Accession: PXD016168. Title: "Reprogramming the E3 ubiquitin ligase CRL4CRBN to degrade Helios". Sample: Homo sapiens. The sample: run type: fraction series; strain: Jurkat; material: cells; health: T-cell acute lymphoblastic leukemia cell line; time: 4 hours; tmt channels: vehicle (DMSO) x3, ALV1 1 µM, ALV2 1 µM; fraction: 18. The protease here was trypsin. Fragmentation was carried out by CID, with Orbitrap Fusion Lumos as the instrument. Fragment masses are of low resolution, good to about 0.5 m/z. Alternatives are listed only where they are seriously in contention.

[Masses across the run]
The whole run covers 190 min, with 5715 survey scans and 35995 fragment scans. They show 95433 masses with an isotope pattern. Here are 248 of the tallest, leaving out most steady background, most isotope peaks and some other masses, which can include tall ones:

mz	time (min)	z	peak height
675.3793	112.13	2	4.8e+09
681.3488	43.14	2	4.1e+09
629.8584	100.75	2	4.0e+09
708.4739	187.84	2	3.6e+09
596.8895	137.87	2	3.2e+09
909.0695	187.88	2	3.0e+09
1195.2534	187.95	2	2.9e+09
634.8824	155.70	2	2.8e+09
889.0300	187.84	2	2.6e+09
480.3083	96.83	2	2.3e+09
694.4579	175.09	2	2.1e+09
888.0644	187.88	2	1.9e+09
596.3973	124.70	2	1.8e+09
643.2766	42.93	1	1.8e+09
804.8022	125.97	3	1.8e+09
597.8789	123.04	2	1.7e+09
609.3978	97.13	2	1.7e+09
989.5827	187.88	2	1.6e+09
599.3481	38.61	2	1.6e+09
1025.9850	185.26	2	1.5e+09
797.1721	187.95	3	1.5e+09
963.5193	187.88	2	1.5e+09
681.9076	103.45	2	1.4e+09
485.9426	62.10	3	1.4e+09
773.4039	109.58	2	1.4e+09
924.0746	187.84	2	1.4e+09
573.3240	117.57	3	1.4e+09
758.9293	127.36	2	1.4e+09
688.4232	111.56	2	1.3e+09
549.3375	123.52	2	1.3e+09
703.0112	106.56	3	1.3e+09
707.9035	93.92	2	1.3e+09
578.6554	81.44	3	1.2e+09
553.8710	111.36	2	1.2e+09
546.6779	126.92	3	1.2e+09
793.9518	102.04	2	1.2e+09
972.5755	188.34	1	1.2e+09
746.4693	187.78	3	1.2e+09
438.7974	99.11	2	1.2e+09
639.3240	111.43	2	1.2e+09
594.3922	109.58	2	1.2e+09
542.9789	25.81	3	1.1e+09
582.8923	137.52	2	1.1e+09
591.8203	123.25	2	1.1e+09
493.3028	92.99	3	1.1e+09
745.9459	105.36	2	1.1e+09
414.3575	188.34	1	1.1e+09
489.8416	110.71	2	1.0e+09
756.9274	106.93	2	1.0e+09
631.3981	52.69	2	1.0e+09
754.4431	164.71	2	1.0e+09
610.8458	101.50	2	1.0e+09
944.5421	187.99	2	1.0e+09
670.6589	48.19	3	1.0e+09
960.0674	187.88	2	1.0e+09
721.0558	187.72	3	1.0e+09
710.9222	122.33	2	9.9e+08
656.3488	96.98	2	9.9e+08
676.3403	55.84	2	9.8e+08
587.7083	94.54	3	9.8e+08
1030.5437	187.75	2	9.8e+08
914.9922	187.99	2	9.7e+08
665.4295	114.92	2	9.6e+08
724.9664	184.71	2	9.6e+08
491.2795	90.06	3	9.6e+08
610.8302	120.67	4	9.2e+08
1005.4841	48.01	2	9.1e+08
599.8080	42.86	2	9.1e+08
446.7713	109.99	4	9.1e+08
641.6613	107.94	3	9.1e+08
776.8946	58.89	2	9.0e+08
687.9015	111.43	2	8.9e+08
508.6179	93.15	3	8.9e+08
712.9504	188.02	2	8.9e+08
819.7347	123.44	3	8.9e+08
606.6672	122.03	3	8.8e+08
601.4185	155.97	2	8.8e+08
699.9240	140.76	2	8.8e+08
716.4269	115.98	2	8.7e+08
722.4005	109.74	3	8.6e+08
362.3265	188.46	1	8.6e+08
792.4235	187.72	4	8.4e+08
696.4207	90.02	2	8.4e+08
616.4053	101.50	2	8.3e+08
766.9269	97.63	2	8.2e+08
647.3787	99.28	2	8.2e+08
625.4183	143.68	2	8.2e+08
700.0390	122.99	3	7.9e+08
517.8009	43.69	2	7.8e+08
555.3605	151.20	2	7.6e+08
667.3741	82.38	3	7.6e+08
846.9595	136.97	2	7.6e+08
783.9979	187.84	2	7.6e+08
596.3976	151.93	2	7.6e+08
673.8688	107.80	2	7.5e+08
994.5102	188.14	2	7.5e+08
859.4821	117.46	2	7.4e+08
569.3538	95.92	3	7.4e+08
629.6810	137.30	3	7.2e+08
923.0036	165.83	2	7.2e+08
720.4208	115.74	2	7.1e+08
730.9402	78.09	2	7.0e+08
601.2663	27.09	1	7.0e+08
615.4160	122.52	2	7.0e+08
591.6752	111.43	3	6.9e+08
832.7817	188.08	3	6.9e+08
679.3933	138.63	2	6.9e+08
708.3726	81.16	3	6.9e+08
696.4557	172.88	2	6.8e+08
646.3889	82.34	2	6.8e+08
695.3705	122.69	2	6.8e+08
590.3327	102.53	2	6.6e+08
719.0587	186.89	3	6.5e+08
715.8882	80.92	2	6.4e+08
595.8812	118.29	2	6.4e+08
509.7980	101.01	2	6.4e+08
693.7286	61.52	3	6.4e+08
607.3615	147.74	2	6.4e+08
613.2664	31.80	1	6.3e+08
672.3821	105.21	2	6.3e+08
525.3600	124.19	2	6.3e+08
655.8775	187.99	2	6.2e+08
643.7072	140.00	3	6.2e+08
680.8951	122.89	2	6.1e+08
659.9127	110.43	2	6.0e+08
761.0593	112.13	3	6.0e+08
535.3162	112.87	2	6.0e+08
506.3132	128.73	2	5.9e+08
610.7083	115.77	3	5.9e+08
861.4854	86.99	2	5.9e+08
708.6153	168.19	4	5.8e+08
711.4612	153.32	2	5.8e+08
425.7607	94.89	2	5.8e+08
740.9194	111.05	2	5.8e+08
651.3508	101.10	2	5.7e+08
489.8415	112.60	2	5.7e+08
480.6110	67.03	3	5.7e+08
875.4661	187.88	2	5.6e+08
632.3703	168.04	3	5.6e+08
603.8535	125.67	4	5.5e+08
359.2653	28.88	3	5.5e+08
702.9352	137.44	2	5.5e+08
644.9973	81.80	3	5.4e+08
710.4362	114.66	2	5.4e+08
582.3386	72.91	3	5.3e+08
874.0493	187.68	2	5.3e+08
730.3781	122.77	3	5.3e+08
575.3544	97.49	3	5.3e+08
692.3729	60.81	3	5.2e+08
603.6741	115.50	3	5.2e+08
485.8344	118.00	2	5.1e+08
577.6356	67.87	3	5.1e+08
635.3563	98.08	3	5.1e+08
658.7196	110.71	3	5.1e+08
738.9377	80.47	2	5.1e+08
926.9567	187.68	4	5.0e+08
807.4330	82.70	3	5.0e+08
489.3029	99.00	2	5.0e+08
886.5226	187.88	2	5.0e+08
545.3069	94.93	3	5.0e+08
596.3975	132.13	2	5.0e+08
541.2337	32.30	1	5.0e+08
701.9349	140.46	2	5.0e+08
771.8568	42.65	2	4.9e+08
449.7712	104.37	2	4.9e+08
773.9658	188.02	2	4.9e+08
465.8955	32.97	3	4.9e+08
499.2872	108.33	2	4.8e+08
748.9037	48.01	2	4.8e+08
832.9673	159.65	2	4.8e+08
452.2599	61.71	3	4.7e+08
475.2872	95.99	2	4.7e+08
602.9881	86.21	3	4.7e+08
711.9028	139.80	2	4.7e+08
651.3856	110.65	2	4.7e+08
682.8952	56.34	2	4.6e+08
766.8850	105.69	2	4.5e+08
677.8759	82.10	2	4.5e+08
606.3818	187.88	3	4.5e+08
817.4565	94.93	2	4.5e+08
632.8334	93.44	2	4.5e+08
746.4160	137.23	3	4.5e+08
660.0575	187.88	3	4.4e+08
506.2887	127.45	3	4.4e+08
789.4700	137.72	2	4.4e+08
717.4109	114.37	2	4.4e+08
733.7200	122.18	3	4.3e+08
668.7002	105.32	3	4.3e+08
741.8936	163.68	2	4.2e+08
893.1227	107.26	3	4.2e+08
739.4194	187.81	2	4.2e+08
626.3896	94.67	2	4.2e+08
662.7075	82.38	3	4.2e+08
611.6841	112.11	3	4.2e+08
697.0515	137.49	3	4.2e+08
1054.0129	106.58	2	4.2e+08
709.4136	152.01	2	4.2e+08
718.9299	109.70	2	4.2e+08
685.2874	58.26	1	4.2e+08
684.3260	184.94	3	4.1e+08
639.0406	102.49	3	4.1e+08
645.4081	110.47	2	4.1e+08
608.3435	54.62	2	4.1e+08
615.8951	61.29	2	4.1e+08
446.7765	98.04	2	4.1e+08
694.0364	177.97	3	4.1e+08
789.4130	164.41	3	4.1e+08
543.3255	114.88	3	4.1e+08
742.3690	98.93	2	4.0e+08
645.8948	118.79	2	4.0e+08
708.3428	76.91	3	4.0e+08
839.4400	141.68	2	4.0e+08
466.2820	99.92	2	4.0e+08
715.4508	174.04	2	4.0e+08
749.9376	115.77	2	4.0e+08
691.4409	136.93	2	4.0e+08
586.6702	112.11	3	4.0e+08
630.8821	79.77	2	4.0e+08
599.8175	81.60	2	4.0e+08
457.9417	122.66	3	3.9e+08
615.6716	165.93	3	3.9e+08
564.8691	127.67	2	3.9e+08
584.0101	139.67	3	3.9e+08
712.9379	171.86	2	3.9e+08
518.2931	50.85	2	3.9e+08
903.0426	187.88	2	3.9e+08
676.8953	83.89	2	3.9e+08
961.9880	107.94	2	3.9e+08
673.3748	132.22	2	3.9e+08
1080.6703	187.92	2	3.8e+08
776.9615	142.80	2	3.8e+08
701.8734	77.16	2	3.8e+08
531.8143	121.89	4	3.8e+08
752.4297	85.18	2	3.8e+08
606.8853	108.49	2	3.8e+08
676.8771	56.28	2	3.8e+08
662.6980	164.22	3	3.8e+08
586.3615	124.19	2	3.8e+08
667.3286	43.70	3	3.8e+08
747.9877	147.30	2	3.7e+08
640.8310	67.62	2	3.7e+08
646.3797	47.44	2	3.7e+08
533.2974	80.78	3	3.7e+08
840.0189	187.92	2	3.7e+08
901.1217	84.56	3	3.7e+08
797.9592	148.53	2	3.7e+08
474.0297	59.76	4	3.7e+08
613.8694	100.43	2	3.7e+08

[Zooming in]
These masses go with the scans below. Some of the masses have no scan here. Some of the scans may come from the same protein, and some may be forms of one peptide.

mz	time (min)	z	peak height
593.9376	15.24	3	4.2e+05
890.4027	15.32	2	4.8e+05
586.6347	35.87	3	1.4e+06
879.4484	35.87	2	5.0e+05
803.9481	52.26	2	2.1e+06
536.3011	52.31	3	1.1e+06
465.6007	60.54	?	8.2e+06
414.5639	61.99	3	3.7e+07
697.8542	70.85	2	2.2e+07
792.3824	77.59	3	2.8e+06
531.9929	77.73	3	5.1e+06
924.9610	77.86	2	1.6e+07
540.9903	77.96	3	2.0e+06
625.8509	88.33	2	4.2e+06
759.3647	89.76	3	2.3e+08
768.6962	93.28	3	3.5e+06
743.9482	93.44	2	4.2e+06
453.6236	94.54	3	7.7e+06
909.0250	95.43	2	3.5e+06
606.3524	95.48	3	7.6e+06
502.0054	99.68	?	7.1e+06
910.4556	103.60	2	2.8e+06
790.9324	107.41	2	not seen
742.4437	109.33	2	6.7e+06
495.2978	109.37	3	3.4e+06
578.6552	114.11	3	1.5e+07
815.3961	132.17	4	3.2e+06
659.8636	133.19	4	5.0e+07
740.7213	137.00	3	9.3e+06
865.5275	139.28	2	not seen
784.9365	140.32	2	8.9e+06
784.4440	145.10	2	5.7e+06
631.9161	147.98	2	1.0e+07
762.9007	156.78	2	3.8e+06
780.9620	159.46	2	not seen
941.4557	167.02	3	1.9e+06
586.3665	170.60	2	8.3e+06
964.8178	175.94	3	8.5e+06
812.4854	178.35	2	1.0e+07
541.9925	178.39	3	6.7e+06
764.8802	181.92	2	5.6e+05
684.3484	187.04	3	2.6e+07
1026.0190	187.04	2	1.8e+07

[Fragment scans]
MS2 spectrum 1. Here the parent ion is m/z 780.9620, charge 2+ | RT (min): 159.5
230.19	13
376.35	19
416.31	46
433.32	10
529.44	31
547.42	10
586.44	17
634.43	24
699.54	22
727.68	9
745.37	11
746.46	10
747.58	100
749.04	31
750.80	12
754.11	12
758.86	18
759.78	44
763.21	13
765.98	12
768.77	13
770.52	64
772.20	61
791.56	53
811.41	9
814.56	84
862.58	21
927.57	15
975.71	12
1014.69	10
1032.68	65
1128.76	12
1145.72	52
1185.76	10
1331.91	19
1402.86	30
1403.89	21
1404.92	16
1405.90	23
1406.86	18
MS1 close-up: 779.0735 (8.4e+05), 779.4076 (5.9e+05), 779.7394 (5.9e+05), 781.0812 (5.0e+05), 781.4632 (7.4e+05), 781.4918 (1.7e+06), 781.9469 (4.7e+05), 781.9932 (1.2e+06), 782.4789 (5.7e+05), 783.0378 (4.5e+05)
Assigned peaks: 376.35 = y1, 433.32 = y2, 547.42 = y3, 634.43 = y4, 747.58 = y5, 862.58 = y6, 975.71 = y7, 1032.68 = y8, 1145.72 = y9, 416.31 = b1, 529.44 = b2, 586.44 = b3, 699.54 = b4, 814.56 = b5, 927.57 = b6, 1014.69 = b7, 1185.76 = b9, 1128.76 = b8 or y9-NH3, 772.20 = precursor-H2O^2
Putative IDs: {"(tmt)-WIGLDLSNGK(tmt)": "99%"}
Source protein: T-complex protein 1 subunit alpha (TCP1, P17987)

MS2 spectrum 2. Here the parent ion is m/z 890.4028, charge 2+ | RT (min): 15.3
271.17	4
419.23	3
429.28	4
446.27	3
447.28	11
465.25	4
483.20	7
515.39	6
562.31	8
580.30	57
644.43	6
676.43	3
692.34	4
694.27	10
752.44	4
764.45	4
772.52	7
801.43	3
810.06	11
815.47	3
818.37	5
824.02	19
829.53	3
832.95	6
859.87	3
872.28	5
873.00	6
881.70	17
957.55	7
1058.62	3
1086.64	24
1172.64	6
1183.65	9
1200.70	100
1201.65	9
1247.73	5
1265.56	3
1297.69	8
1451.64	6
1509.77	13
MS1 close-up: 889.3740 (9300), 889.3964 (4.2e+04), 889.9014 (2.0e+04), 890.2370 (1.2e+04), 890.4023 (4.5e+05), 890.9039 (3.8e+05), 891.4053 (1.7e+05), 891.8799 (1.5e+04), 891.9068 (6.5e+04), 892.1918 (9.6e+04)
Assigned peaks: 271.17 = y2, 483.20 = y4, 580.30 = y5, 694.27 = y6, 1265.56 = y11, 1451.64 = y13, 515.39 = b3, 644.43 = b4, 772.52 = b5, 829.53 = b6, 957.55 = b7, 1086.64 = b8, 1200.70 = b9, 1297.69 = b10, 1509.77 = b12, 824.02 = b13^2, 465.25 = y4-H2O, 562.31 = y5-H2O, 676.43 = y6-H2O, 1183.65 = b9-NH3, 801.43 = a6, 1058.62 = a8, 1172.64 = a9, 881.70 = precursor-H2O^2, 1201.65 = b9 M+1
Putative IDs: {"(tmt)-VGEEQGQENPPDHD": "99%"}
Source protein: Lysine-specific demethylase 3B (KDM3B, Q7LBC6)

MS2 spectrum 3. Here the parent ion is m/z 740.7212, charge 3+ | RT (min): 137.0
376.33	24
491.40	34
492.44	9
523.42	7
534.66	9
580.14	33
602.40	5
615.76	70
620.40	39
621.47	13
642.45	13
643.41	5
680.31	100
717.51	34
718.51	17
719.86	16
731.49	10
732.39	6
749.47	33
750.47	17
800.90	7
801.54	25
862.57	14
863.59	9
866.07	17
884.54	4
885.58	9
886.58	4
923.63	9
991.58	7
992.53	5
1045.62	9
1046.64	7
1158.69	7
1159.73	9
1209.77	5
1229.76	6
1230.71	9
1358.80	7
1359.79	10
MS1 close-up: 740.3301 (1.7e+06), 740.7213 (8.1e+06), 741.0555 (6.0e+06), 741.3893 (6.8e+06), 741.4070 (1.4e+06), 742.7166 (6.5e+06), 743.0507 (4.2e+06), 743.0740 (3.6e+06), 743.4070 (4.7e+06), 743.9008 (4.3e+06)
Assigned peaks: 376.33 = y1, 491.40 = y2, 620.40 = y3, 749.47 = y4, 862.57 = y5, 991.58 = y6, 717.51 = b5, 885.58 = b7, 1045.62 = b8, 523.42 = b8^2, 1158.69 = b9, 580.14 = b9^2, 1229.76 = b10, 615.76 = b10^2, 1358.80 = b11, 680.31 = b11^2, 800.90 = b13^2, 602.40 = y3-H2O, 731.49 = y4-H2O, 492.44 = y2 M+1, 621.47 = y3 M+1, 718.51 = b5 M+1, 732.39 = y4-H2O M+1, 750.47 = y4 M+1, 863.59 = y5 M+1, 886.58 = b7 M+1, 992.53 = y6 M+1, 1046.64 = b8 M+1
Putative IDs: {"(tmt)-ALSSEPAC(cam)LAEIEEDK(tmt)": "99%"}
Source protein: DNA-dependent protein kinase catalytic subunit (PRKDC, P78527)

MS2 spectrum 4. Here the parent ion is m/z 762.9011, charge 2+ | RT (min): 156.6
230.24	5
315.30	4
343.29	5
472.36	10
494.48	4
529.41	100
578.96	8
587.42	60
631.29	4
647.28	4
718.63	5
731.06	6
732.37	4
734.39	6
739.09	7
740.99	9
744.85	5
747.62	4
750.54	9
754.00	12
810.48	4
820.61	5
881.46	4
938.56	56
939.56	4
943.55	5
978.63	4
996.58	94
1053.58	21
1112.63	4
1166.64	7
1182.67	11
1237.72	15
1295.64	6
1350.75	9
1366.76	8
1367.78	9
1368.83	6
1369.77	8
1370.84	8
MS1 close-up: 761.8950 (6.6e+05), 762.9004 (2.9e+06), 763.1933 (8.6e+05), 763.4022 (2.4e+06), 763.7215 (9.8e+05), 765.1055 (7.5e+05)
Assigned peaks: 529.41 = y5, 938.56 = y8, 1182.67 = y10, 343.29 = b1, 587.42 = b3, 750.54 = b4, 881.46 = b5, 996.58 = b6, 1166.64 = b8, 1237.72 = b9, 1350.75 = b10, 732.37 = b4-H2O, 978.63 = b6-H2O, 315.30 = a1, 472.36 = y4 or b2, 1053.58 = y9 or b7, 754.00 = precursor-H2O^2, 939.56 = y8 M+1
Putative IDs: {"(tmt)-LEDYMDGLAIR": "99%"}
Source protein: Telomerase-binding protein EST1A (SMG6, Q86US8)

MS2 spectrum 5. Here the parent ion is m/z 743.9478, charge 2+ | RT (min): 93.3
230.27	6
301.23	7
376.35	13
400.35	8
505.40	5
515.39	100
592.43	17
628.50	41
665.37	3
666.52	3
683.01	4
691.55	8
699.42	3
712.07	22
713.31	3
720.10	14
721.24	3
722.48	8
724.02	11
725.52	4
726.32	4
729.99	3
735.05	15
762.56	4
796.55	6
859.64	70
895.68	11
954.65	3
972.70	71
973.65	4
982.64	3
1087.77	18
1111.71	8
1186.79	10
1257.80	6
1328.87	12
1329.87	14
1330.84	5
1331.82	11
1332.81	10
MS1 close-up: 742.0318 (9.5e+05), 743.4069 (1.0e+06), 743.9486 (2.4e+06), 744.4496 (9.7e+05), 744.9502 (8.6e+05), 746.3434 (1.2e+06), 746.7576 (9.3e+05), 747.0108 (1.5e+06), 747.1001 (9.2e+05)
Assigned peaks: 376.35 = y1, 505.40 = y2, 592.43 = y3, 691.55 = y4, 762.56 = y5, 859.64 = y6, 972.70 = y7, 1087.77 = y8, 1186.79 = y9, 301.23 = b1, 400.35 = b2, 515.39 = b3, 628.50 = b4, 725.52 = b5, 796.55 = b6, 895.68 = b7, 982.64 = b8, 1111.71 = b9, 735.05 = precursor-H2O^2, 973.65 = y7 M+1
Putative IDs: {"(tmt)-AVDLPAVSEK(tmt)": "99%"}
Source protein: Pyruvate kinase PKM (PKM, P14618)

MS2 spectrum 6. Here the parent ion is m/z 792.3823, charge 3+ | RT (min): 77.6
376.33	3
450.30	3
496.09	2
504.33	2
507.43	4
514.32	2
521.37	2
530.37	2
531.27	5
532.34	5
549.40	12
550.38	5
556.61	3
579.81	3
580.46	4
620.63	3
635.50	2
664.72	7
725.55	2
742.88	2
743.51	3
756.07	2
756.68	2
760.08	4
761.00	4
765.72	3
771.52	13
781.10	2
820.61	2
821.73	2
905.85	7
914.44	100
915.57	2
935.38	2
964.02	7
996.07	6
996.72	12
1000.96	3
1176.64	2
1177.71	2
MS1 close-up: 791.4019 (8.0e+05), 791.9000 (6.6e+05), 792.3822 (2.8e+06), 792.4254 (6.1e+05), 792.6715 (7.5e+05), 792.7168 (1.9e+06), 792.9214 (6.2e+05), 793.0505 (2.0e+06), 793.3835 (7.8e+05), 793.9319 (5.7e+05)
Assigned peaks: 376.33 = y1, 507.43 = y2, 635.50 = y3, 620.63 = y8^2, 914.44 = y14^2, 450.30 = b4, 549.40 = b5, 531.27 = b5-H2O, 550.38 = b5 M+1
Putative IDs: {"TSNFVPSSANMQYQGQQMK(tmt)": "99%"}
Source protein: RNA-binding protein 33 (RBM33, Q96EV2)

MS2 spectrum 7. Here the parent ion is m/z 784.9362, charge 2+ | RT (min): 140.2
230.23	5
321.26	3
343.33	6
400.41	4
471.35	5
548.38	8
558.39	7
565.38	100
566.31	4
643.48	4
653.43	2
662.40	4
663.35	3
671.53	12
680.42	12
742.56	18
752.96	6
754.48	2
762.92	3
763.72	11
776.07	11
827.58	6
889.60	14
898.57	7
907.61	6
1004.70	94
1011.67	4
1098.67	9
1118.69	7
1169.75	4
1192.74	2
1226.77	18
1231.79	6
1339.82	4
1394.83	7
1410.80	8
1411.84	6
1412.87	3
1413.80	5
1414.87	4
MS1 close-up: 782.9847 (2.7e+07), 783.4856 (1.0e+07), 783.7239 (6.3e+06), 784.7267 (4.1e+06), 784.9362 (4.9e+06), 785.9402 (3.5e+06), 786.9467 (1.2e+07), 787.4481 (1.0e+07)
Assigned peaks: 565.38 = y4, 680.42 = y5, 827.58 = y6, 898.57 = y7, 1011.67 = y8, 1098.67 = y9, 1169.75 = y10, 1226.77 = y11, 343.33 = b1, 400.41 = b2, 471.35 = b3, 558.39 = b4, 671.53 = b5, 742.56 = b6, 889.60 = b7, 1004.70 = b8, 1118.69 = b9, 1231.79 = b10, 1394.83 = b11, 321.26 = y2-NH3, 548.38 = y4-NH3, 662.40 = y5-H2O, 653.43 = b5-H2O, 643.48 = a5, 776.07 = precursor-H2O^2, 566.31 = y4 M+1
Putative IDs: {"(tmt)-LGASLAFN(deam)NIYR": "95%"}
Source protein: DNA-dependent protein kinase catalytic subunit (PRKDC, P78527)

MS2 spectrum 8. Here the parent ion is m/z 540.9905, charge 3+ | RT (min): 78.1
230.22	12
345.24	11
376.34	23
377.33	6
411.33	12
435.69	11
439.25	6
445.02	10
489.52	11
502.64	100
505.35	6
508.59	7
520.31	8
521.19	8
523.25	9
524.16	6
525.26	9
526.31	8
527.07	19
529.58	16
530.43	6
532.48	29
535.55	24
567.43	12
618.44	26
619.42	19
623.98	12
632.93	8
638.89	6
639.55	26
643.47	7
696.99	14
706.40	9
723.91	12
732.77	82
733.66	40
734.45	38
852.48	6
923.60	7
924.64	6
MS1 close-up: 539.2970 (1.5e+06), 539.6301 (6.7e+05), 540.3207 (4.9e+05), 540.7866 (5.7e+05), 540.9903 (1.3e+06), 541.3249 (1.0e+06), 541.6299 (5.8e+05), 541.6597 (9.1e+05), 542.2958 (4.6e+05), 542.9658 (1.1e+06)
Assigned peaks: 376.34 = y1, 489.52 = y2, 618.44 = y3, 638.89 = y6^2, 345.24 = b1, 445.02 = b3^2, 502.64 = b4^2, 377.33 = y1 M+1
Putative IDs: {"(tmt)-DK(tmt)WDELK(tmt)": "75%"}
Source protein: Podocalyxin (PODXL, O00592), if the peptide is right

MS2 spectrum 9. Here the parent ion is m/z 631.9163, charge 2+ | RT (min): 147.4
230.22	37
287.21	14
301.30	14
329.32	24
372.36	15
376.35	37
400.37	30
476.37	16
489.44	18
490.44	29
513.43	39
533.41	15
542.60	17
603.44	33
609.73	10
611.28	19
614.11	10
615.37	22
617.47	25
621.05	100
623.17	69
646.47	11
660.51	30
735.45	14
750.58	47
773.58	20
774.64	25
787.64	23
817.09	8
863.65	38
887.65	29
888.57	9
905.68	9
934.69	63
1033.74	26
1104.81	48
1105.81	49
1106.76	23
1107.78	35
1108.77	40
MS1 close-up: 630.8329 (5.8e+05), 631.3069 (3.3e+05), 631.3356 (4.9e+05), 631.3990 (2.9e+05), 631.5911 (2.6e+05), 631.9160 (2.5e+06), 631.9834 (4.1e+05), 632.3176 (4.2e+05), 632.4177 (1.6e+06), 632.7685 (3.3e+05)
Assigned peaks: 376.35 = y1, 490.44 = y2, 603.44 = y3, 750.58 = y4, 863.65 = y5, 287.21 = b1, 400.37 = b2, 513.43 = b3, 660.51 = b4, 773.58 = b5, 887.65 = b6, 372.36 = a2, 623.17 = precursor-H2O^2, 888.57 = b6 M+1
Putative IDs: {"(tmt)-GILFLNK(tmt)": "80%", "(tmt)-GLLFINK(tmt)": "10%"}
The sequence fits with Ile and with Leu.
Source protein: Serine/threonine-protein phosphatase 4 regulatory subunit 3B (PPP4R3B, Q5MIZ7) (or a close relative)

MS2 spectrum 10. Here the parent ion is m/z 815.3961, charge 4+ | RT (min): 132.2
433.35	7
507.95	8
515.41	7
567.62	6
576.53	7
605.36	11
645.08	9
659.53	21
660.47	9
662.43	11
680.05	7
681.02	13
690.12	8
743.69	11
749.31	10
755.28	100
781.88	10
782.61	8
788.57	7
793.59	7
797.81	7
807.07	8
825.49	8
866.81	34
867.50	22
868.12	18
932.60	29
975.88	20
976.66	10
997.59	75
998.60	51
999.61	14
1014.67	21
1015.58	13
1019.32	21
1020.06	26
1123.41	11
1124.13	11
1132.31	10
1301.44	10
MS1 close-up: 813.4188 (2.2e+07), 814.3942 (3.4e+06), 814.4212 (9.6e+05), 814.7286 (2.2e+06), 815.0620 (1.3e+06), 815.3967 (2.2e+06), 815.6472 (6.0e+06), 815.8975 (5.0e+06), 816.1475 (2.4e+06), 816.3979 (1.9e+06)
Assigned peaks: 433.35 = y2, 659.53 = y4, 788.57 = y5, 1014.67 = y7, 507.95 = y7^2, 576.53 = y8^2, 975.88 = y15^2, 1019.32 = y16^2, 680.05 = y16^3, 515.41 = b3, 662.43 = b4, 825.49 = b5, 997.59 = b7, 1123.41 = b18^2, 867.50 = b21^3, 645.08 = y9^2 or y15-H2O^3, 866.81 = y13^2 or y21^3, 660.47 = y4 M+1, 998.60 = b7 M+1, 1015.58 = y7 M+1
Putative IDs: {"(tmt)-LGDFYGDPQSSMLGC(cam)LHHPEEPEGK(tmt)": "99%"}
Source protein: Break repair meiotic recombinase recruitment factor 1 (BRME1, Q0VDD7)

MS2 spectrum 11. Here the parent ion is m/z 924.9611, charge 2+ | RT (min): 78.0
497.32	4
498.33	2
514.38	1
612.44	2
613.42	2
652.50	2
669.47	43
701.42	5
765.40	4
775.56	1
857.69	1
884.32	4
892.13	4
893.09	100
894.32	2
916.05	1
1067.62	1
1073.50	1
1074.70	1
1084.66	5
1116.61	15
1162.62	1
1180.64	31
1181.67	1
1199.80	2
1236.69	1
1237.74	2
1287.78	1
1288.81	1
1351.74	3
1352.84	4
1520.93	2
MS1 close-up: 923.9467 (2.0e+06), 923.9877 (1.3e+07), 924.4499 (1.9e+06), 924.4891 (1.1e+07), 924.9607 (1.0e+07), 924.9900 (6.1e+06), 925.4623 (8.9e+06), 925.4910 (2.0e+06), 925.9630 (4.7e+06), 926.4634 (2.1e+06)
Assigned peaks: 669.47 = y6, 1084.66 = y10, 765.40 = b4, 1180.64 = b8, 1162.62 = b8-H2O
Putative IDs: {"(tmt)-C(cam)LM(ox)DQATDPNILGR": "90%"}
Source protein: DNA-dependent protein kinase catalytic subunit (PRKDC, P78527)

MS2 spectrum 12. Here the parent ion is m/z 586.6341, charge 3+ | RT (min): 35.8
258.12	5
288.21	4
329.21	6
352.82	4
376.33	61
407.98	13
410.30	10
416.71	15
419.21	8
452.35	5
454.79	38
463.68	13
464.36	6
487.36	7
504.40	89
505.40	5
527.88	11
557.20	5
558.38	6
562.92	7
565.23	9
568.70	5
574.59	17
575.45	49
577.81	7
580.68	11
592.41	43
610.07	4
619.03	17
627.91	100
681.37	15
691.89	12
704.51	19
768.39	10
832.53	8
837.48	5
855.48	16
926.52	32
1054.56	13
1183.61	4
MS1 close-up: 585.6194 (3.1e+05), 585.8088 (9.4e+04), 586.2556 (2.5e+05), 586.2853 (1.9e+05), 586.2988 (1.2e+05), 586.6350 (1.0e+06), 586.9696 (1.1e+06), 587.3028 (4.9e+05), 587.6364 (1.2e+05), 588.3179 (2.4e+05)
Assigned peaks: 376.33 = y1, 504.40 = y2, 575.45 = y3, 288.21 = y3^2, 704.51 = y4, 352.82 = y4^2, 832.53 = y5, 416.71 = y5^2, 452.35 = y6^2, 464.36 = b2, 681.37 = b4, 768.39 = b5, 855.48 = b6, 926.52 = b7, 463.68 = b7^2, 1054.56 = b8, 527.88 = b8^2, 1183.61 = b9, 592.41 = b9^2, 627.91 = b10^2, 691.89 = b11^2, 558.38 = y3-NH3, 837.48 = b6-H2O, 419.21 = b6-H2O^2, 454.79 = b7-H2O^2, 619.03 = b10-H2O^2, 580.68 = precursor-H2O^3, 505.40 = y2 M+1
Putative IDs: {"(tmt)-SFGC(cam)SSAQEAQK(tmt)": "99%"}
Source protein: Lysine-specific demethylase 3B (KDM3B, Q7LBC6)

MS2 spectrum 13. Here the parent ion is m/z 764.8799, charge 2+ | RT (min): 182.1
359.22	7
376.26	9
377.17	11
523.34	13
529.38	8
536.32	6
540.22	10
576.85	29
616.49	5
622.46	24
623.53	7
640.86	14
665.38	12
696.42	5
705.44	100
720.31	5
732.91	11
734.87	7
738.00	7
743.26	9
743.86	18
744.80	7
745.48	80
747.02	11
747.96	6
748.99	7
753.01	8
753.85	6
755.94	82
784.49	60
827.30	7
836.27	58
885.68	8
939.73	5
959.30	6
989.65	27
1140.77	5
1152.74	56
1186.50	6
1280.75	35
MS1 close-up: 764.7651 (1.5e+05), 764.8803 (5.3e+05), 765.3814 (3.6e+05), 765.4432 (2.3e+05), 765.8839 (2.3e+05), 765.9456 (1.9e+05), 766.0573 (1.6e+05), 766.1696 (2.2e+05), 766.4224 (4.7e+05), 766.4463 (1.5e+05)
Assigned peaks: 377.17 = y3, 540.22 = y4, 784.49 = y6, 1186.50 = y9, 529.38 = b2, 616.49 = b3, 745.48 = b4, 989.65 = b6, 1152.74 = b7, 1280.75 = b8, 359.22 = y3-H2O, 523.34 = y4-NH3, 755.94 = precursor-H2O^2
Putative IDs: {"(tmt)-IWSEPFYQET": "99%"}
Source protein: DNA-dependent protein kinase catalytic subunit (PRKDC, P78527)

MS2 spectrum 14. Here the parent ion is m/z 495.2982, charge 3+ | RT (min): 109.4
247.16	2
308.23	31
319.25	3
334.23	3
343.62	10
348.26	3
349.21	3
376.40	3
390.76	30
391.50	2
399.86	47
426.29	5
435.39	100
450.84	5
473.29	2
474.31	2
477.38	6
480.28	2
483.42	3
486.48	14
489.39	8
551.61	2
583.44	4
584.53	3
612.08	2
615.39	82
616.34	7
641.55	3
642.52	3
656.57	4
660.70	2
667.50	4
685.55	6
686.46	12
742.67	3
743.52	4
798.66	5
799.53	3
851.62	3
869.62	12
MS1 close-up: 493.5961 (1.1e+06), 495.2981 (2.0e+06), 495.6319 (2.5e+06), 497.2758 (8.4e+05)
Assigned peaks: 319.25 = y3, 615.39 = y6, 308.23 = y6^2, 686.46 = y7, 450.84 = y9^2, 486.48 = y10^2, 685.55 = b5, 798.66 = b6, 399.86 = b6^2, 869.62 = b7, 435.39 = b7^2, 583.44 = b10^2, 612.08 = b11^2, 667.50 = b5-H2O, 390.76 = b6-H2O^2, 851.62 = b7-H2O, 343.62 = y7^2 or b5^2, 616.34 = y6 M+1
Putative IDs: {"(tmt)-GILATLAPQAGSR": "99%"}
Source protein: Telomerase-binding protein EST1A (SMG6, Q86US8)

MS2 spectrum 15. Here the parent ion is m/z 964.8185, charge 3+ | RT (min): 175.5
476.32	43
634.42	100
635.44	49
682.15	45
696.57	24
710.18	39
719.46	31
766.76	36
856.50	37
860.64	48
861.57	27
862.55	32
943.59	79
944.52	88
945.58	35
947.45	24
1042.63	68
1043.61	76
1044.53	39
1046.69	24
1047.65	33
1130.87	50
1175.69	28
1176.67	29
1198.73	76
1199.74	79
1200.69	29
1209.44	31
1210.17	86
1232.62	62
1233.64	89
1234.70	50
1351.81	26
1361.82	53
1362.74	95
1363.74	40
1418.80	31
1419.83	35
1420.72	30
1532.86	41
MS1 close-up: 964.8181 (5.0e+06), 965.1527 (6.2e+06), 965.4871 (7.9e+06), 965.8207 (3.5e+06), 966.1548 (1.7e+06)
Assigned peaks: 476.32 = y4, 719.46 = y6, 856.50 = y7, 943.59 = y8, 1042.63 = y9, 1198.73 = y11, 1361.82 = y12, 634.42 = b3, 860.64 = b5, 1046.69 = b7, 1175.69 = b8, 1232.62 = b9, 1418.80 = b10, 766.76 = b11^2, 1209.44 = b19^2, 635.44 = b3 M+1, 861.57 = b5 M+1
Putative IDs: {"(tmt)-IYQPEGEEGWLYGVVSHQDSITR": "99%"}
Source protein: Lysine-specific demethylase 3B (KDM3B, Q7LBC6)

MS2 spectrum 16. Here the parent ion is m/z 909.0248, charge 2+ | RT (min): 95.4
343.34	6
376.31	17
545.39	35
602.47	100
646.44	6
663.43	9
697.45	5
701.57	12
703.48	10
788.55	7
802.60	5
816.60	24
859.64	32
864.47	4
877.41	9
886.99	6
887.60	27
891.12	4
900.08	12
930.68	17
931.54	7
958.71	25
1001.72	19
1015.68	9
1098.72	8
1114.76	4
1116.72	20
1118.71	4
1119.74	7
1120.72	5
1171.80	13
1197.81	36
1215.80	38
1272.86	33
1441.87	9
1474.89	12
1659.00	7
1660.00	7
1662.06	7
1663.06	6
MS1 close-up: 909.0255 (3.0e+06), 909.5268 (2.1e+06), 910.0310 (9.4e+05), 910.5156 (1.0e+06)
Assigned peaks: 376.31 = y1, 602.47 = y3, 701.57 = y4, 802.60 = y5, 859.64 = y6, 930.68 = y7, 1001.72 = y8, 1114.76 = y9, 1171.80 = y10, 1272.86 = y11, 1474.89 = y13, 343.34 = b1, 545.39 = b3, 646.44 = b4, 703.48 = b5, 816.60 = b6, 887.60 = b7, 958.71 = b8, 1015.68 = b9, 1116.72 = b10, 1215.80 = b11, 1441.87 = b13, 1098.72 = b10-H2O, 1197.81 = b11-H2O, 788.55 = a6, 900.08 = precursor-H2O^2, 931.54 = y7 M+1
Putative IDs: {"(tmt)-ISDTGLAAGTVPEK(tmt)": "99%"}
Source protein: Lysine-specific demethylase 3B (KDM3B, Q7LBC6)

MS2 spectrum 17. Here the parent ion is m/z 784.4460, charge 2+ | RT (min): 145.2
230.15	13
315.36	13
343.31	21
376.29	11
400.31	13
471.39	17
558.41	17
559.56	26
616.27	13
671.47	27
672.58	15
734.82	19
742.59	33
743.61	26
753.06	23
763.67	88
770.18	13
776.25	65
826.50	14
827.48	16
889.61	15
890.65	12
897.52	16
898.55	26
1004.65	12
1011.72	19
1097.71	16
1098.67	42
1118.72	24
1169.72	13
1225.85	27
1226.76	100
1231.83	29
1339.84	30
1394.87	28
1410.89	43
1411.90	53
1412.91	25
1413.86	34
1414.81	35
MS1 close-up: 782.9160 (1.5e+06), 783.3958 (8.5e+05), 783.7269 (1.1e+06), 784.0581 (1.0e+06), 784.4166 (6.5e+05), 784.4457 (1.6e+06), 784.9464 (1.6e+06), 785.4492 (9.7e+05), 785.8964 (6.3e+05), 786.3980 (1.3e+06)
Against scan 7, the neutral mass is about 0.98 Da lighter. Recurring here: scan 7's b1, b2, b3, b4, b5, b6 and b7.
Assigned peaks: 826.50 = y6, 897.52 = y7, 1097.71 = y9, 1225.85 = y11, 343.31 = b1, 400.31 = b2, 471.39 = b3, 558.41 = b4, 671.47 = b5, 742.59 = b6, 889.61 = b7, 315.36 = a1, 672.58 = b5 M+1
Putative IDs: {"(tmt)-LGASLAFNNIYR": "99%"}
Source protein: DNA-dependent protein kinase catalytic subunit (PRKDC, P78527)

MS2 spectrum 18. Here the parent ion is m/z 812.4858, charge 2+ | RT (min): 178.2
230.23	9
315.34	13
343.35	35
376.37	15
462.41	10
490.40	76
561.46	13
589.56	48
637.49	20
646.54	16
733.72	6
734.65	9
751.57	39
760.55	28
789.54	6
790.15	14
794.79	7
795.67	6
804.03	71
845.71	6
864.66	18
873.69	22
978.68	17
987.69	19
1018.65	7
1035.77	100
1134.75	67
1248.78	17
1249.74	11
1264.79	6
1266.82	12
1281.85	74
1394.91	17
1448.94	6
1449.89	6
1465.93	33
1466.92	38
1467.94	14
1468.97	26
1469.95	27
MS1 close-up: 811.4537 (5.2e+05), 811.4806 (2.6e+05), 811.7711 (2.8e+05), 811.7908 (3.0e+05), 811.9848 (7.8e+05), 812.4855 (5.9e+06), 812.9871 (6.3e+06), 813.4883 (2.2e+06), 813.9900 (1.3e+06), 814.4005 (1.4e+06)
Assigned peaks: 376.37 = y1, 637.49 = y3, 751.57 = y4, 864.66 = y5, 978.68 = y6, 1035.77 = y7, 1134.75 = y8, 1281.85 = y9, 343.35 = b1, 589.56 = b3, 646.54 = b4, 760.55 = b5, 873.69 = b6, 987.69 = b7, 1248.78 = b9, 733.72 = y4-H2O, 1018.65 = y7-NH3, 1264.79 = y9-NH3, 315.34 = a1, 462.41 = a2, 561.46 = a3, 845.71 = a6, 490.40 = y2 or b2, 1249.74 = b9 M+1
Putative IDs: {"(tmt)-LFVGNLNFNK(tmt)": "99%"}
Source protein: Nucleolin (NCL, P19338)

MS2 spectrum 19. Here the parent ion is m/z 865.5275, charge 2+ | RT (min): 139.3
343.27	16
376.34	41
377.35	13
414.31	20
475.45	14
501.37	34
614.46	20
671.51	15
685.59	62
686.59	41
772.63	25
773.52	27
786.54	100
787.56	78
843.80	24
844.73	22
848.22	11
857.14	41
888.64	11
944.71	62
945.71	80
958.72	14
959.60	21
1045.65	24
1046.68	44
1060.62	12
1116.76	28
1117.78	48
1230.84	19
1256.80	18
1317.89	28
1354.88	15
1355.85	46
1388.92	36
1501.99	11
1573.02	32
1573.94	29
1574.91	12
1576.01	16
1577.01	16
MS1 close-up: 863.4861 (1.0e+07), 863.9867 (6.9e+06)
Assigned peaks: 376.34 = y1, 475.45 = y2, 685.59 = y4, 772.63 = y5, 843.80 = y6, 944.71 = y7, 1116.76 = y9, 343.27 = b1, 414.31 = b2, 501.37 = b3, 614.46 = b4, 671.51 = b5, 786.54 = b6, 958.72 = b8, 1045.65 = b9, 1354.88 = b12, 377.35 = y1 M+1
Putative IDs: {"(tmt)-LASLGDTASPLVK(tmt)": "99%"}
Source protein: Rho GTPase-activating protein 11A (ARHGAP11A, Q6P4F7)

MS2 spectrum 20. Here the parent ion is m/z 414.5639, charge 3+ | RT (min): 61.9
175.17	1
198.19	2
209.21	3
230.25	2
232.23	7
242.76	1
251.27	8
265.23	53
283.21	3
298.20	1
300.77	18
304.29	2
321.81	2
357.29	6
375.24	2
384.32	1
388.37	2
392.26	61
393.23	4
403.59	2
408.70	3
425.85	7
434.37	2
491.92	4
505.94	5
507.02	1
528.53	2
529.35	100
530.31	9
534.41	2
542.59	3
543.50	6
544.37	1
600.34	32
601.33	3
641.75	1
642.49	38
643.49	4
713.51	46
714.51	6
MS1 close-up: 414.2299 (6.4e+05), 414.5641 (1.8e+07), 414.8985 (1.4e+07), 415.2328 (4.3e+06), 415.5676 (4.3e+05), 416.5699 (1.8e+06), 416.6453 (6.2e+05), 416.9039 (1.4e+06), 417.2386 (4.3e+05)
Assigned peaks: 232.23 = y2, 392.26 = y3, 265.23 = y4^2, 600.34 = y5, 300.77 = y5^2, 642.49 = b3, 425.85 = b5^2, 505.94 = b6^2, 375.24 = y3-NH3, 529.35 = y4 or b2, 713.51 = b4 or y6, 393.23 = y3 M+1, 601.33 = y5 M+1, 643.49 = b3 M+1
Putative IDs: {"(tmt)-WLLAHC(cam)GR": "99%"}
Source protein: DNA-dependent protein kinase catalytic subunit (PRKDC, P78527)

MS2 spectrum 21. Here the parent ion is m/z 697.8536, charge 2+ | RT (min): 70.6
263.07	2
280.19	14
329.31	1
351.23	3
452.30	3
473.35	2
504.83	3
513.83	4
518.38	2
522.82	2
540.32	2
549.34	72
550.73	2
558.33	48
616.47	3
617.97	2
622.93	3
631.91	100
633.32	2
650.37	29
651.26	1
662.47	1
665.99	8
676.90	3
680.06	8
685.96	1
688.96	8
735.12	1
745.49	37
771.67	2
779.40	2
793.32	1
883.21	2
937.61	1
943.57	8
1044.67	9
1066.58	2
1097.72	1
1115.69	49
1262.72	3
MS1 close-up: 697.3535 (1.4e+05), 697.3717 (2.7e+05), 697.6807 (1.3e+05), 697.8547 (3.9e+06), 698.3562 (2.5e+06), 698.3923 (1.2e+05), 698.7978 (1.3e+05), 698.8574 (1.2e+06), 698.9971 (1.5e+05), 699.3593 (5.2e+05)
Assigned peaks: 280.19 = y2, 351.23 = y3, 452.30 = y4, 650.37 = y6, 779.40 = y7, 1066.58 = y10, 329.31 = b1, 616.47 = b4, 745.49 = b5, 943.57 = b7, 1044.67 = b8, 1115.69 = b9, 1262.72 = b10, 263.07 = y2-NH3, 633.32 = y6-NH3, 1097.72 = b9-H2O, 688.96 = precursor-H2O^2, 651.26 = y6 M+1
Putative IDs: {"(tmt)-VEGTEPTTAFN": "99%"}
Source protein: Nucleolin (NCL, P19338)

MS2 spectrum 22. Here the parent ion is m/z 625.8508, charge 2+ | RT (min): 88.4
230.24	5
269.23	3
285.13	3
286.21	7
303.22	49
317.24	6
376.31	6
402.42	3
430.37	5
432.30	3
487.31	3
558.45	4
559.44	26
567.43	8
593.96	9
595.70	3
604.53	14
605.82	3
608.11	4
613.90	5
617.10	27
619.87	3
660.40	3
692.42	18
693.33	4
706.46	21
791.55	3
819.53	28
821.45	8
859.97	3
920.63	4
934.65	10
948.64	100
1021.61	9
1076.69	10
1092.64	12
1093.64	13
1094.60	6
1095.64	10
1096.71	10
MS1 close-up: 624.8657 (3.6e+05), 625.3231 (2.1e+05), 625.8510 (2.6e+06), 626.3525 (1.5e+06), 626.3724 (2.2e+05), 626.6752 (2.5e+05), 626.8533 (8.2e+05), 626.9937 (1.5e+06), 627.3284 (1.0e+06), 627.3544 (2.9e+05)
Assigned peaks: 303.22 = y2, 432.30 = y3, 692.42 = y5, 821.45 = y6, 934.65 = y7, 317.24 = b1, 430.37 = b2, 559.44 = b3, 706.46 = b4, 819.53 = b5, 948.64 = b6, 1076.69 = b7, 285.13 = y2-H2O, 286.21 = y2-NH3, 791.55 = a5, 920.63 = a6, 617.10 = precursor-H2O^2, 693.33 = y5 M+1
Putative IDs: {"(tmt)-SIEFLEQR": "99%"}
Source protein: Telomerase-binding protein EST1A (SMG6, Q86US8)

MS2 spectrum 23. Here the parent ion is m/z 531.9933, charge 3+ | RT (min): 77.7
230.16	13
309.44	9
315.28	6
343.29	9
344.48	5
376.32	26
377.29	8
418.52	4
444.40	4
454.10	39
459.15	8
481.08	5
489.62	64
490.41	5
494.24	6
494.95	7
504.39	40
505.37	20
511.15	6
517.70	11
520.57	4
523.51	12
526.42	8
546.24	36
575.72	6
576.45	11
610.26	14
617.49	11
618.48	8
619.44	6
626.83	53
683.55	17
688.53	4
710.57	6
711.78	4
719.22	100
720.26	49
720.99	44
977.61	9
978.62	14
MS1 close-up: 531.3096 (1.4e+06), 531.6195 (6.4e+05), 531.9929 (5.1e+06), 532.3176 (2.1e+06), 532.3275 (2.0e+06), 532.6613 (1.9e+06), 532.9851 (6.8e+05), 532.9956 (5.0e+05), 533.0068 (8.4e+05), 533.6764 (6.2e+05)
Assigned peaks: 376.32 = y1, 504.39 = y2, 617.49 = y3, 309.44 = y3^2, 377.29 = b1, 977.61 = b4, 489.62 = b4^2, 546.24 = b5^2, 610.26 = b6^2
Putative IDs: {"(tmt)-M(ox)QK(tmt)DLQK(tmt)": "20%", "(tmt)-K(tmt)TEC(cam)IQK(tmt)": "20%", "(tmt)-K(tmt)TEC(cam)LQK(tmt)": "20%"}

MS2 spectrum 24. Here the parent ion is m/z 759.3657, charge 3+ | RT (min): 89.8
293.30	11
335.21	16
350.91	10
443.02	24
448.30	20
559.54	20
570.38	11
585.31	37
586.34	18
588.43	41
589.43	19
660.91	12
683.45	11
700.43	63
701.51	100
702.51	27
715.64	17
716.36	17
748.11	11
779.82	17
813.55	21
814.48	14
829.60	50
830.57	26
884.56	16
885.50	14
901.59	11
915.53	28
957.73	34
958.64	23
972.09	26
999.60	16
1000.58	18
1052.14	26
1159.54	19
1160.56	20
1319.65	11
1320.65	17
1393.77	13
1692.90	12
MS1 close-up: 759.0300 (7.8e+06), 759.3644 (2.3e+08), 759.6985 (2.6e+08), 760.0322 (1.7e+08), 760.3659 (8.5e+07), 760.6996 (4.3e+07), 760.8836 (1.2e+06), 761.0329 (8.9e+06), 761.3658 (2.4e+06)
Assigned peaks: 335.21 = y2, 448.30 = y3, 585.31 = y4, 293.30 = y4^2, 700.43 = y5, 350.91 = y5^2, 813.55 = y6, 884.56 = y7, 443.02 = y7^2, 999.60 = y8, 1159.54 = y9, 1319.65 = y10, 588.43 = b4, 701.51 = b5, 829.60 = b6, 957.73 = b7, 559.54 = b8^2, 570.38 = b4-H2O, 683.45 = b5-H2O or y5-NH3, 586.34 = y4 M+1, 589.43 = b4 M+1, 702.51 = b5 M+1, 814.48 = y6 M+1, 830.57 = b6 M+1, 958.64 = b7 M+1
Putative IDs: {"(tmt)-SLGTIQQC(cam)C(cam)DAIDHLC(cam)R": "99%"}
Source protein: DNA-dependent protein kinase catalytic subunit (PRKDC, P78527)

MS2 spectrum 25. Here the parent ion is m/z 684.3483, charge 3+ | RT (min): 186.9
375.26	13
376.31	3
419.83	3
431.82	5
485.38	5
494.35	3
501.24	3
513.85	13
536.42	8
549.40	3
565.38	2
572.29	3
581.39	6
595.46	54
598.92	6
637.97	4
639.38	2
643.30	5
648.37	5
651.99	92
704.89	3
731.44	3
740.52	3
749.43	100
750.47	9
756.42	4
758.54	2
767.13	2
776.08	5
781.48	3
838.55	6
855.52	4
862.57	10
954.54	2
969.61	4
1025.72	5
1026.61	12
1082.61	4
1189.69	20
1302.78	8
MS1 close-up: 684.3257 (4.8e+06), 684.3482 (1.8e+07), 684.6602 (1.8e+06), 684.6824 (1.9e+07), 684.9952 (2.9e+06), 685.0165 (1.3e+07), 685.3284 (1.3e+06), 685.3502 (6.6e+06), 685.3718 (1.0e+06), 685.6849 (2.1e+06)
Assigned peaks: 494.35 = y4, 565.38 = y5, 749.43 = y7, 375.26 = y7^2, 862.57 = y8, 431.82 = y8^2, 1025.72 = y9, 1082.61 = y10, 756.42 = y14^2, 781.48 = b4, 838.55 = b5, 969.61 = b6, 1026.61 = b7, 1189.69 = b8, 595.46 = b8^2, 1302.78 = b9, 651.99 = b9^2, 731.44 = y7-H2O, 750.47 = y7 M+1
Putative IDs: {"(tmt)-YFLQGMGYIPSASMTR": "99%"}
Source protein: Protein NDRG3 (NDRG3, Q9UGV2)

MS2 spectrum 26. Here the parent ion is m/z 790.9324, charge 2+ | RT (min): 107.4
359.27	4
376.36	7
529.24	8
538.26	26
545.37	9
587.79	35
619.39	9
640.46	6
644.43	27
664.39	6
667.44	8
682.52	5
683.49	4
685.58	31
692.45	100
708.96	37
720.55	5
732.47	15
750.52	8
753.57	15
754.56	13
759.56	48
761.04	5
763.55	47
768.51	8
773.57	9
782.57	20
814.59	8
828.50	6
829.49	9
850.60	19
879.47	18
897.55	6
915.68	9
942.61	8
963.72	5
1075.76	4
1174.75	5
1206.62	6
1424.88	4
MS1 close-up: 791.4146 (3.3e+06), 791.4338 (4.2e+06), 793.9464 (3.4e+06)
Assigned peaks: 644.43 = y5, 828.50 = y7, 359.27 = b1, 682.52 = b4, 753.57 = b5, 850.60 = b6, 538.26 = b8^2, 587.79 = b9^2, 664.39 = b4-H2O
Putative IDs: {"(tmt)-ELPIAPSHVIEM(ox)": "98%"}
Source protein: RNA-binding protein 33 (RBM33, Q96EV2)

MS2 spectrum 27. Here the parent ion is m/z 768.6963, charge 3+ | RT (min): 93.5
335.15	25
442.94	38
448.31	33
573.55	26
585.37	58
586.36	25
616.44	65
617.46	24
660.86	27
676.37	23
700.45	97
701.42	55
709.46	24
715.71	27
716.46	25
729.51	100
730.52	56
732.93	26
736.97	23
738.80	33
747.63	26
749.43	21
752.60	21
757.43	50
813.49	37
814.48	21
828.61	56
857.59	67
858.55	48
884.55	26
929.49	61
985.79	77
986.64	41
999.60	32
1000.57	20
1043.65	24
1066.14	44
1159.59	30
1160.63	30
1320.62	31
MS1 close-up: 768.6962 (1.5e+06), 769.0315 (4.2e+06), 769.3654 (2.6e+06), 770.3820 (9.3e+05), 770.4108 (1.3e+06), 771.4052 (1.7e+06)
Against scan 24, this peptide measures about 27.99 Da heavier. Recurring here: scan 24's y3, y4, y5, y6, y7, y7^2, y8 and y9. Shifted by that mass, divided by the ion's charge: scan 24's b4 to 616.44, b5 to 729.51, b6 to 857.59, b8^2 to 573.55.
Assigned peaks: 335.15 = y2, 448.31 = y3, 585.37 = y4, 700.45 = y5, 813.49 = y6, 884.55 = y7, 442.94 = y7^2, 999.60 = y8, 1159.59 = y9, 616.44 = b4, 729.51 = b5, 857.59 = b6, 573.55 = b8^2, 985.79 = b15^2, 586.36 = y4 M+1, 617.46 = b4 M+1, 701.42 = y5 M+1, 730.52 = b5 M+1, 814.48 = y6 M+1, 858.55 = b6 M+1, 1000.57 = y8 M+1
Putative IDs: {"(tmt)-S(fo)LGTIQQC(cam)C(cam)DAIDHLC(cam)R": "50%", "(tmt)-SLGT(fo)IQQC(cam)C(cam)DAIDHLC(cam)R": "35%"}
These differ only in where the modification sits.
Source protein: DNA-dependent protein kinase catalytic subunit (PRKDC, P78527)

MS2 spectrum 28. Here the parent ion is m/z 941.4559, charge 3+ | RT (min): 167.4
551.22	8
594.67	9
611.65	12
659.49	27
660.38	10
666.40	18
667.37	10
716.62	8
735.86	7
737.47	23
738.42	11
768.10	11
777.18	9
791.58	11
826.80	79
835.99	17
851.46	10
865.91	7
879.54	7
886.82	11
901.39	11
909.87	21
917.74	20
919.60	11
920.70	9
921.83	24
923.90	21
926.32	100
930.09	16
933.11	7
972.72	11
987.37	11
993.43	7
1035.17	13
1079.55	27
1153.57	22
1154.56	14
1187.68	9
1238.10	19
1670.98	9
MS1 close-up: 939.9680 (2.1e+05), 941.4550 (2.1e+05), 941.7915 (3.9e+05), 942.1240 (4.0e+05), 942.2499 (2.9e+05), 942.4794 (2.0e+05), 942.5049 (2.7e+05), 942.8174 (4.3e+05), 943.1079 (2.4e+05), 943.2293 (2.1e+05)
Assigned peaks: 551.22 = y5, 666.40 = y6, 737.47 = y7, 1153.57 = y11, 659.49 = b4, 611.65 = b9^2, 735.86 = b11^2, 987.37 = b16^2, 1079.55 = b18^2, 919.60 = y9-H2O, 777.18 = b12-H2O^2, 826.80 = b13-H2O^2, 660.38 = b4 M+1, 667.37 = y6 M+1, 738.42 = y7 M+1, 1154.56 = y11 M+1
Putative IDs: {"(tmt)-SQTLPTSNYFTTVSESLADDSSSR": "60%"}
Source protein: Lysine-specific demethylase 3B (KDM3B, Q7LBC6), if the peptide is right

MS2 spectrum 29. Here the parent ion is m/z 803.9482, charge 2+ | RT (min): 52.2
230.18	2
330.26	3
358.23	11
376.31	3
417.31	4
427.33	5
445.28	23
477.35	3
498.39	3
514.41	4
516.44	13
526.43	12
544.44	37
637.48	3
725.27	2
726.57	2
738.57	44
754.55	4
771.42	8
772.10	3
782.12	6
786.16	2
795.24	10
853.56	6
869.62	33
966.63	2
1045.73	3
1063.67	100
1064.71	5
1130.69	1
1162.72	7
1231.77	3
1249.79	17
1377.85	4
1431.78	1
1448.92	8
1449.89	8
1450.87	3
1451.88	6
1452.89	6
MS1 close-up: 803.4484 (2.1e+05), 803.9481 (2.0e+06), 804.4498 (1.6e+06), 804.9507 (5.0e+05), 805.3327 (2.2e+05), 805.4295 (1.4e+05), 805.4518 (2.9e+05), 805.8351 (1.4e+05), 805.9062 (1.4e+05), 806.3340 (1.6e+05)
Assigned peaks: 376.31 = y1, 477.35 = y2, 637.48 = y3, 738.57 = y4, 853.56 = y5, 966.63 = y6, 1063.67 = y7, 1162.72 = y8, 1249.79 = y9, 358.23 = b1, 445.28 = b2, 544.44 = b3, 754.55 = b5, 869.62 = b6, 1130.69 = b8, 1045.73 = y7-H2O, 526.43 = b3-H2O, 330.26 = a1, 417.31 = a2, 516.44 = a3, 726.57 = a5, 795.24 = precursor-H2O^2, 1064.71 = y7 M+1
Putative IDs: {"(tmt)-QSVPLDTC(cam)TK(tmt)": "99%"}
Source protein: Caspase recruitment domain-containing protein 11 (CARD11, Q9BXL7)

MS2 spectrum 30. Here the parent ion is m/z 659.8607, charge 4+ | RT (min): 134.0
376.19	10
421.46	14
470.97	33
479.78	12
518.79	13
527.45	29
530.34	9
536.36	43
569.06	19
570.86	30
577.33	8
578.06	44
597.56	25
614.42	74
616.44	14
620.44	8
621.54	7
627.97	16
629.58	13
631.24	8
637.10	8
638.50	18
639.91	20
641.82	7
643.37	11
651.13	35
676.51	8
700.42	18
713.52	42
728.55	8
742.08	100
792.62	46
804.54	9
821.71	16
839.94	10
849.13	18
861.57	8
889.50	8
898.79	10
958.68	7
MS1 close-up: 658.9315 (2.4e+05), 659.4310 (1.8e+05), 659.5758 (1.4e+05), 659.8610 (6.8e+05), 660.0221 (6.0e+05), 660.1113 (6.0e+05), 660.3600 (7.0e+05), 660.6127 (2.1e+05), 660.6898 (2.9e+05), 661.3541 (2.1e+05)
Assigned peaks: 638.50 = y5, 620.44 = y11^2, 713.52 = y12^2, 742.08 = y13^2, 792.62 = y14^2, 849.13 = y15^2, 898.79 = y16^2, 637.10 = y17^3, 530.34 = b3, 728.55 = b5, 421.46 = b6^2, 470.97 = b7^2, 527.45 = b8^2, 578.06 = b9^2, 821.71 = b21^3
Putative IDs: {"K(tmt)GDVVIVLTGWRPGSGFTNTM(ox)R": "95%"}
Source protein: Pyruvate kinase PKM (PKM, P14618)

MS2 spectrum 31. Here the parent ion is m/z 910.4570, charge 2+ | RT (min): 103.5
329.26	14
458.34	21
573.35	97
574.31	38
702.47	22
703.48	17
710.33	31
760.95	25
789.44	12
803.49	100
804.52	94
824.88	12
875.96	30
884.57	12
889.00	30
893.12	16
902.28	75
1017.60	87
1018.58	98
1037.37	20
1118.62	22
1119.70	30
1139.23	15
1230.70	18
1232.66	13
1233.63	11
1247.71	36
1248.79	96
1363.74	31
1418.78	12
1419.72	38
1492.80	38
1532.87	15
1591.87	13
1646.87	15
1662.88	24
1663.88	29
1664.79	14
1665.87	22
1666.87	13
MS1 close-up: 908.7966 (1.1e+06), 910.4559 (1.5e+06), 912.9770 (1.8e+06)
Assigned peaks: 803.49 = y6, 1118.62 = y9, 1247.71 = y10, 329.26 = b1, 458.34 = b2, 573.35 = b3, 702.47 = b4, 789.44 = b5, 1017.60 = b7, 1232.66 = b9, 1418.78 = b10, 1230.70 = y10-NH3, 884.57 = b6-H2O, 574.31 = b3 M+1, 1233.63 = b9 M+1
Putative IDs: {"(tmt)-VEDESLDNTWLNR": "99%"}
Source protein: Cohesin subunit SA-1 (STAG1, Q8WVM7)

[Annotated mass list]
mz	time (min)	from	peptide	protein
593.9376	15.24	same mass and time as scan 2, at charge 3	(tmt)-VGEEQGQENPPDHD	KDM3B
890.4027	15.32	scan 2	(tmt)-VGEEQGQENPPDHD	KDM3B
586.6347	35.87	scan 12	(tmt)-SFGC(cam)SSAQEAQK(tmt)	KDM3B
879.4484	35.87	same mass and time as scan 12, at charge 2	(tmt)-SFGC(cam)SSAQEAQK(tmt)	KDM3B
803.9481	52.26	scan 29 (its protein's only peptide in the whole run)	(tmt)-QSVPLDTC(cam)TK(tmt)	CARD11 (rests on one peptide)
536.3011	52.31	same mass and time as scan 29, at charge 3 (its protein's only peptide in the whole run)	(tmt)-QSVPLDTC(cam)TK(tmt)	CARD11 (rests on one peptide)
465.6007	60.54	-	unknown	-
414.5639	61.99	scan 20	(tmt)-WLLAHC(cam)GR	PRKDC
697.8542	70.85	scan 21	(tmt)-VEGTEPTTAFN	NCL
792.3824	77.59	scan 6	TSNFVPSSANMQYQGQQMK(tmt)	RBM33
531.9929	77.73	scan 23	(tmt)-M(ox)QK(tmt)DLQK(tmt) (only a guess)	-
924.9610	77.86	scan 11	(tmt)-C(cam)LM(ox)DQATDPNILGR	PRKDC
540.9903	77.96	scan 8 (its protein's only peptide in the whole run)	(tmt)-DK(tmt)WDELK(tmt) (uncertain)	PODXL, if the peptide is right (rests on one peptide)
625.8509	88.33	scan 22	(tmt)-SIEFLEQR	SMG6
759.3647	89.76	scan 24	(tmt)-SLGTIQQC(cam)C(cam)DAIDHLC(cam)R	PRKDC
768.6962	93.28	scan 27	(tmt)-S(fo)LGTIQQC(cam)C(cam)DAIDHLC(cam)R (site uncertain)	PRKDC
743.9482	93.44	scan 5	(tmt)-AVDLPAVSEK(tmt)	PKM
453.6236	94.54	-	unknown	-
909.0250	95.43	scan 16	(tmt)-ISDTGLAAGTVPEK(tmt)	KDM3B
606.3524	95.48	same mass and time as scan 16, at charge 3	(tmt)-ISDTGLAAGTVPEK(tmt)	KDM3B
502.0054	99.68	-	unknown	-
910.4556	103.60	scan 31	(tmt)-VEDESLDNTWLNR	STAG1
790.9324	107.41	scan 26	(tmt)-ELPIAPSHVIEM(ox)	RBM33
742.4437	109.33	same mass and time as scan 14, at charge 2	(tmt)-GILATLAPQAGSR	SMG6
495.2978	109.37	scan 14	(tmt)-GILATLAPQAGSR	SMG6
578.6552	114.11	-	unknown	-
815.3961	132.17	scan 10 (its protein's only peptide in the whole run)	(tmt)-LGDFYGDPQSSMLGC(cam)LHHPEEPEGK(tmt)	BRME1 (rests on one peptide)
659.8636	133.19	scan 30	K(tmt)GDVVIVLTGWRPGSGFTNTM(ox)R	PKM
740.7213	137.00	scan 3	(tmt)-ALSSEPAC(cam)LAEIEEDK(tmt)	PRKDC
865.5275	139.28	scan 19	(tmt)-LASLGDTASPLVK(tmt)	ARHGAP11A
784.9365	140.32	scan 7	(tmt)-LGASLAFN(deam)NIYR	PRKDC
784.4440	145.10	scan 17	(tmt)-LGASLAFNNIYR	PRKDC
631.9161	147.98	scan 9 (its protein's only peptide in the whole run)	(tmt)-GILFLNK(tmt) (I or L uncertain)	PPP4R3B (or a close relative) (rests on one peptide)
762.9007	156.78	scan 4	(tmt)-LEDYMDGLAIR	SMG6
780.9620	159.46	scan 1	(tmt)-WIGLDLSNGK(tmt)	TCP1
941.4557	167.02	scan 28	(tmt)-SQTLPTSNYFTTVSESLADDSSSR (uncertain)	KDM3B, if the peptide is right
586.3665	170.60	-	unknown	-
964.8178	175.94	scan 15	(tmt)-IYQPEGEEGWLYGVVSHQDSITR	KDM3B
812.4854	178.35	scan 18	(tmt)-LFVGNLNFNK(tmt)	NCL
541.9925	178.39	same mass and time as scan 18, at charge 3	(tmt)-LFVGNLNFNK(tmt)	NCL
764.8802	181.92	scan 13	(tmt)-IWSEPFYQET	PRKDC
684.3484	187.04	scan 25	(tmt)-YFLQGMGYIPSASMTR	NDRG3
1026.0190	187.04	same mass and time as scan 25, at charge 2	(tmt)-YFLQGMGYIPSASMTR	NDRG3

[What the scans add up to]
- Scans 2, 12, 15 and 16: 4 peptides of Lysine-specific demethylase 3B (KDM3B, Q7LBC6). These scans cover residues 205-227, 436-449, 506-517 and 1632-1645 of its 1761 residues. Scan 28 may belong here too.
- Scans 3, 7, 11, 13, 17, 20, 24 and 27: 6 peptides of DNA-dependent protein kinase catalytic subunit (PRKDC, P78527). These scans cover residues 1076-1087, 1120-1136, 1171-1178, 3030-3039, 3340-3355 and 4106-4119 of its 4128 residues.
- Scans 4, 14 and 22: 3 peptides of Telomerase-binding protein EST1A (SMG6, Q86US8). These scans cover residues 17-29, 700-710 and 1310-1317 of its 1419 residues.
- Scans 5 and 30: 2 peptides of Pyruvate kinase PKM (PKM, P14618). These scans cover residues 215-224 and 505-526 of its 531 residues.
- Scans 6 and 26: 2 peptides of RNA-binding protein 33 (RBM33, Q96EV2). These scans cover residues 710-721 and 890-908 of its 1170 residues.
- Scans 18 and 21: 2 peptides of Nucleolin (NCL, P19338). These scans cover residues 298-318 of its 710 residues.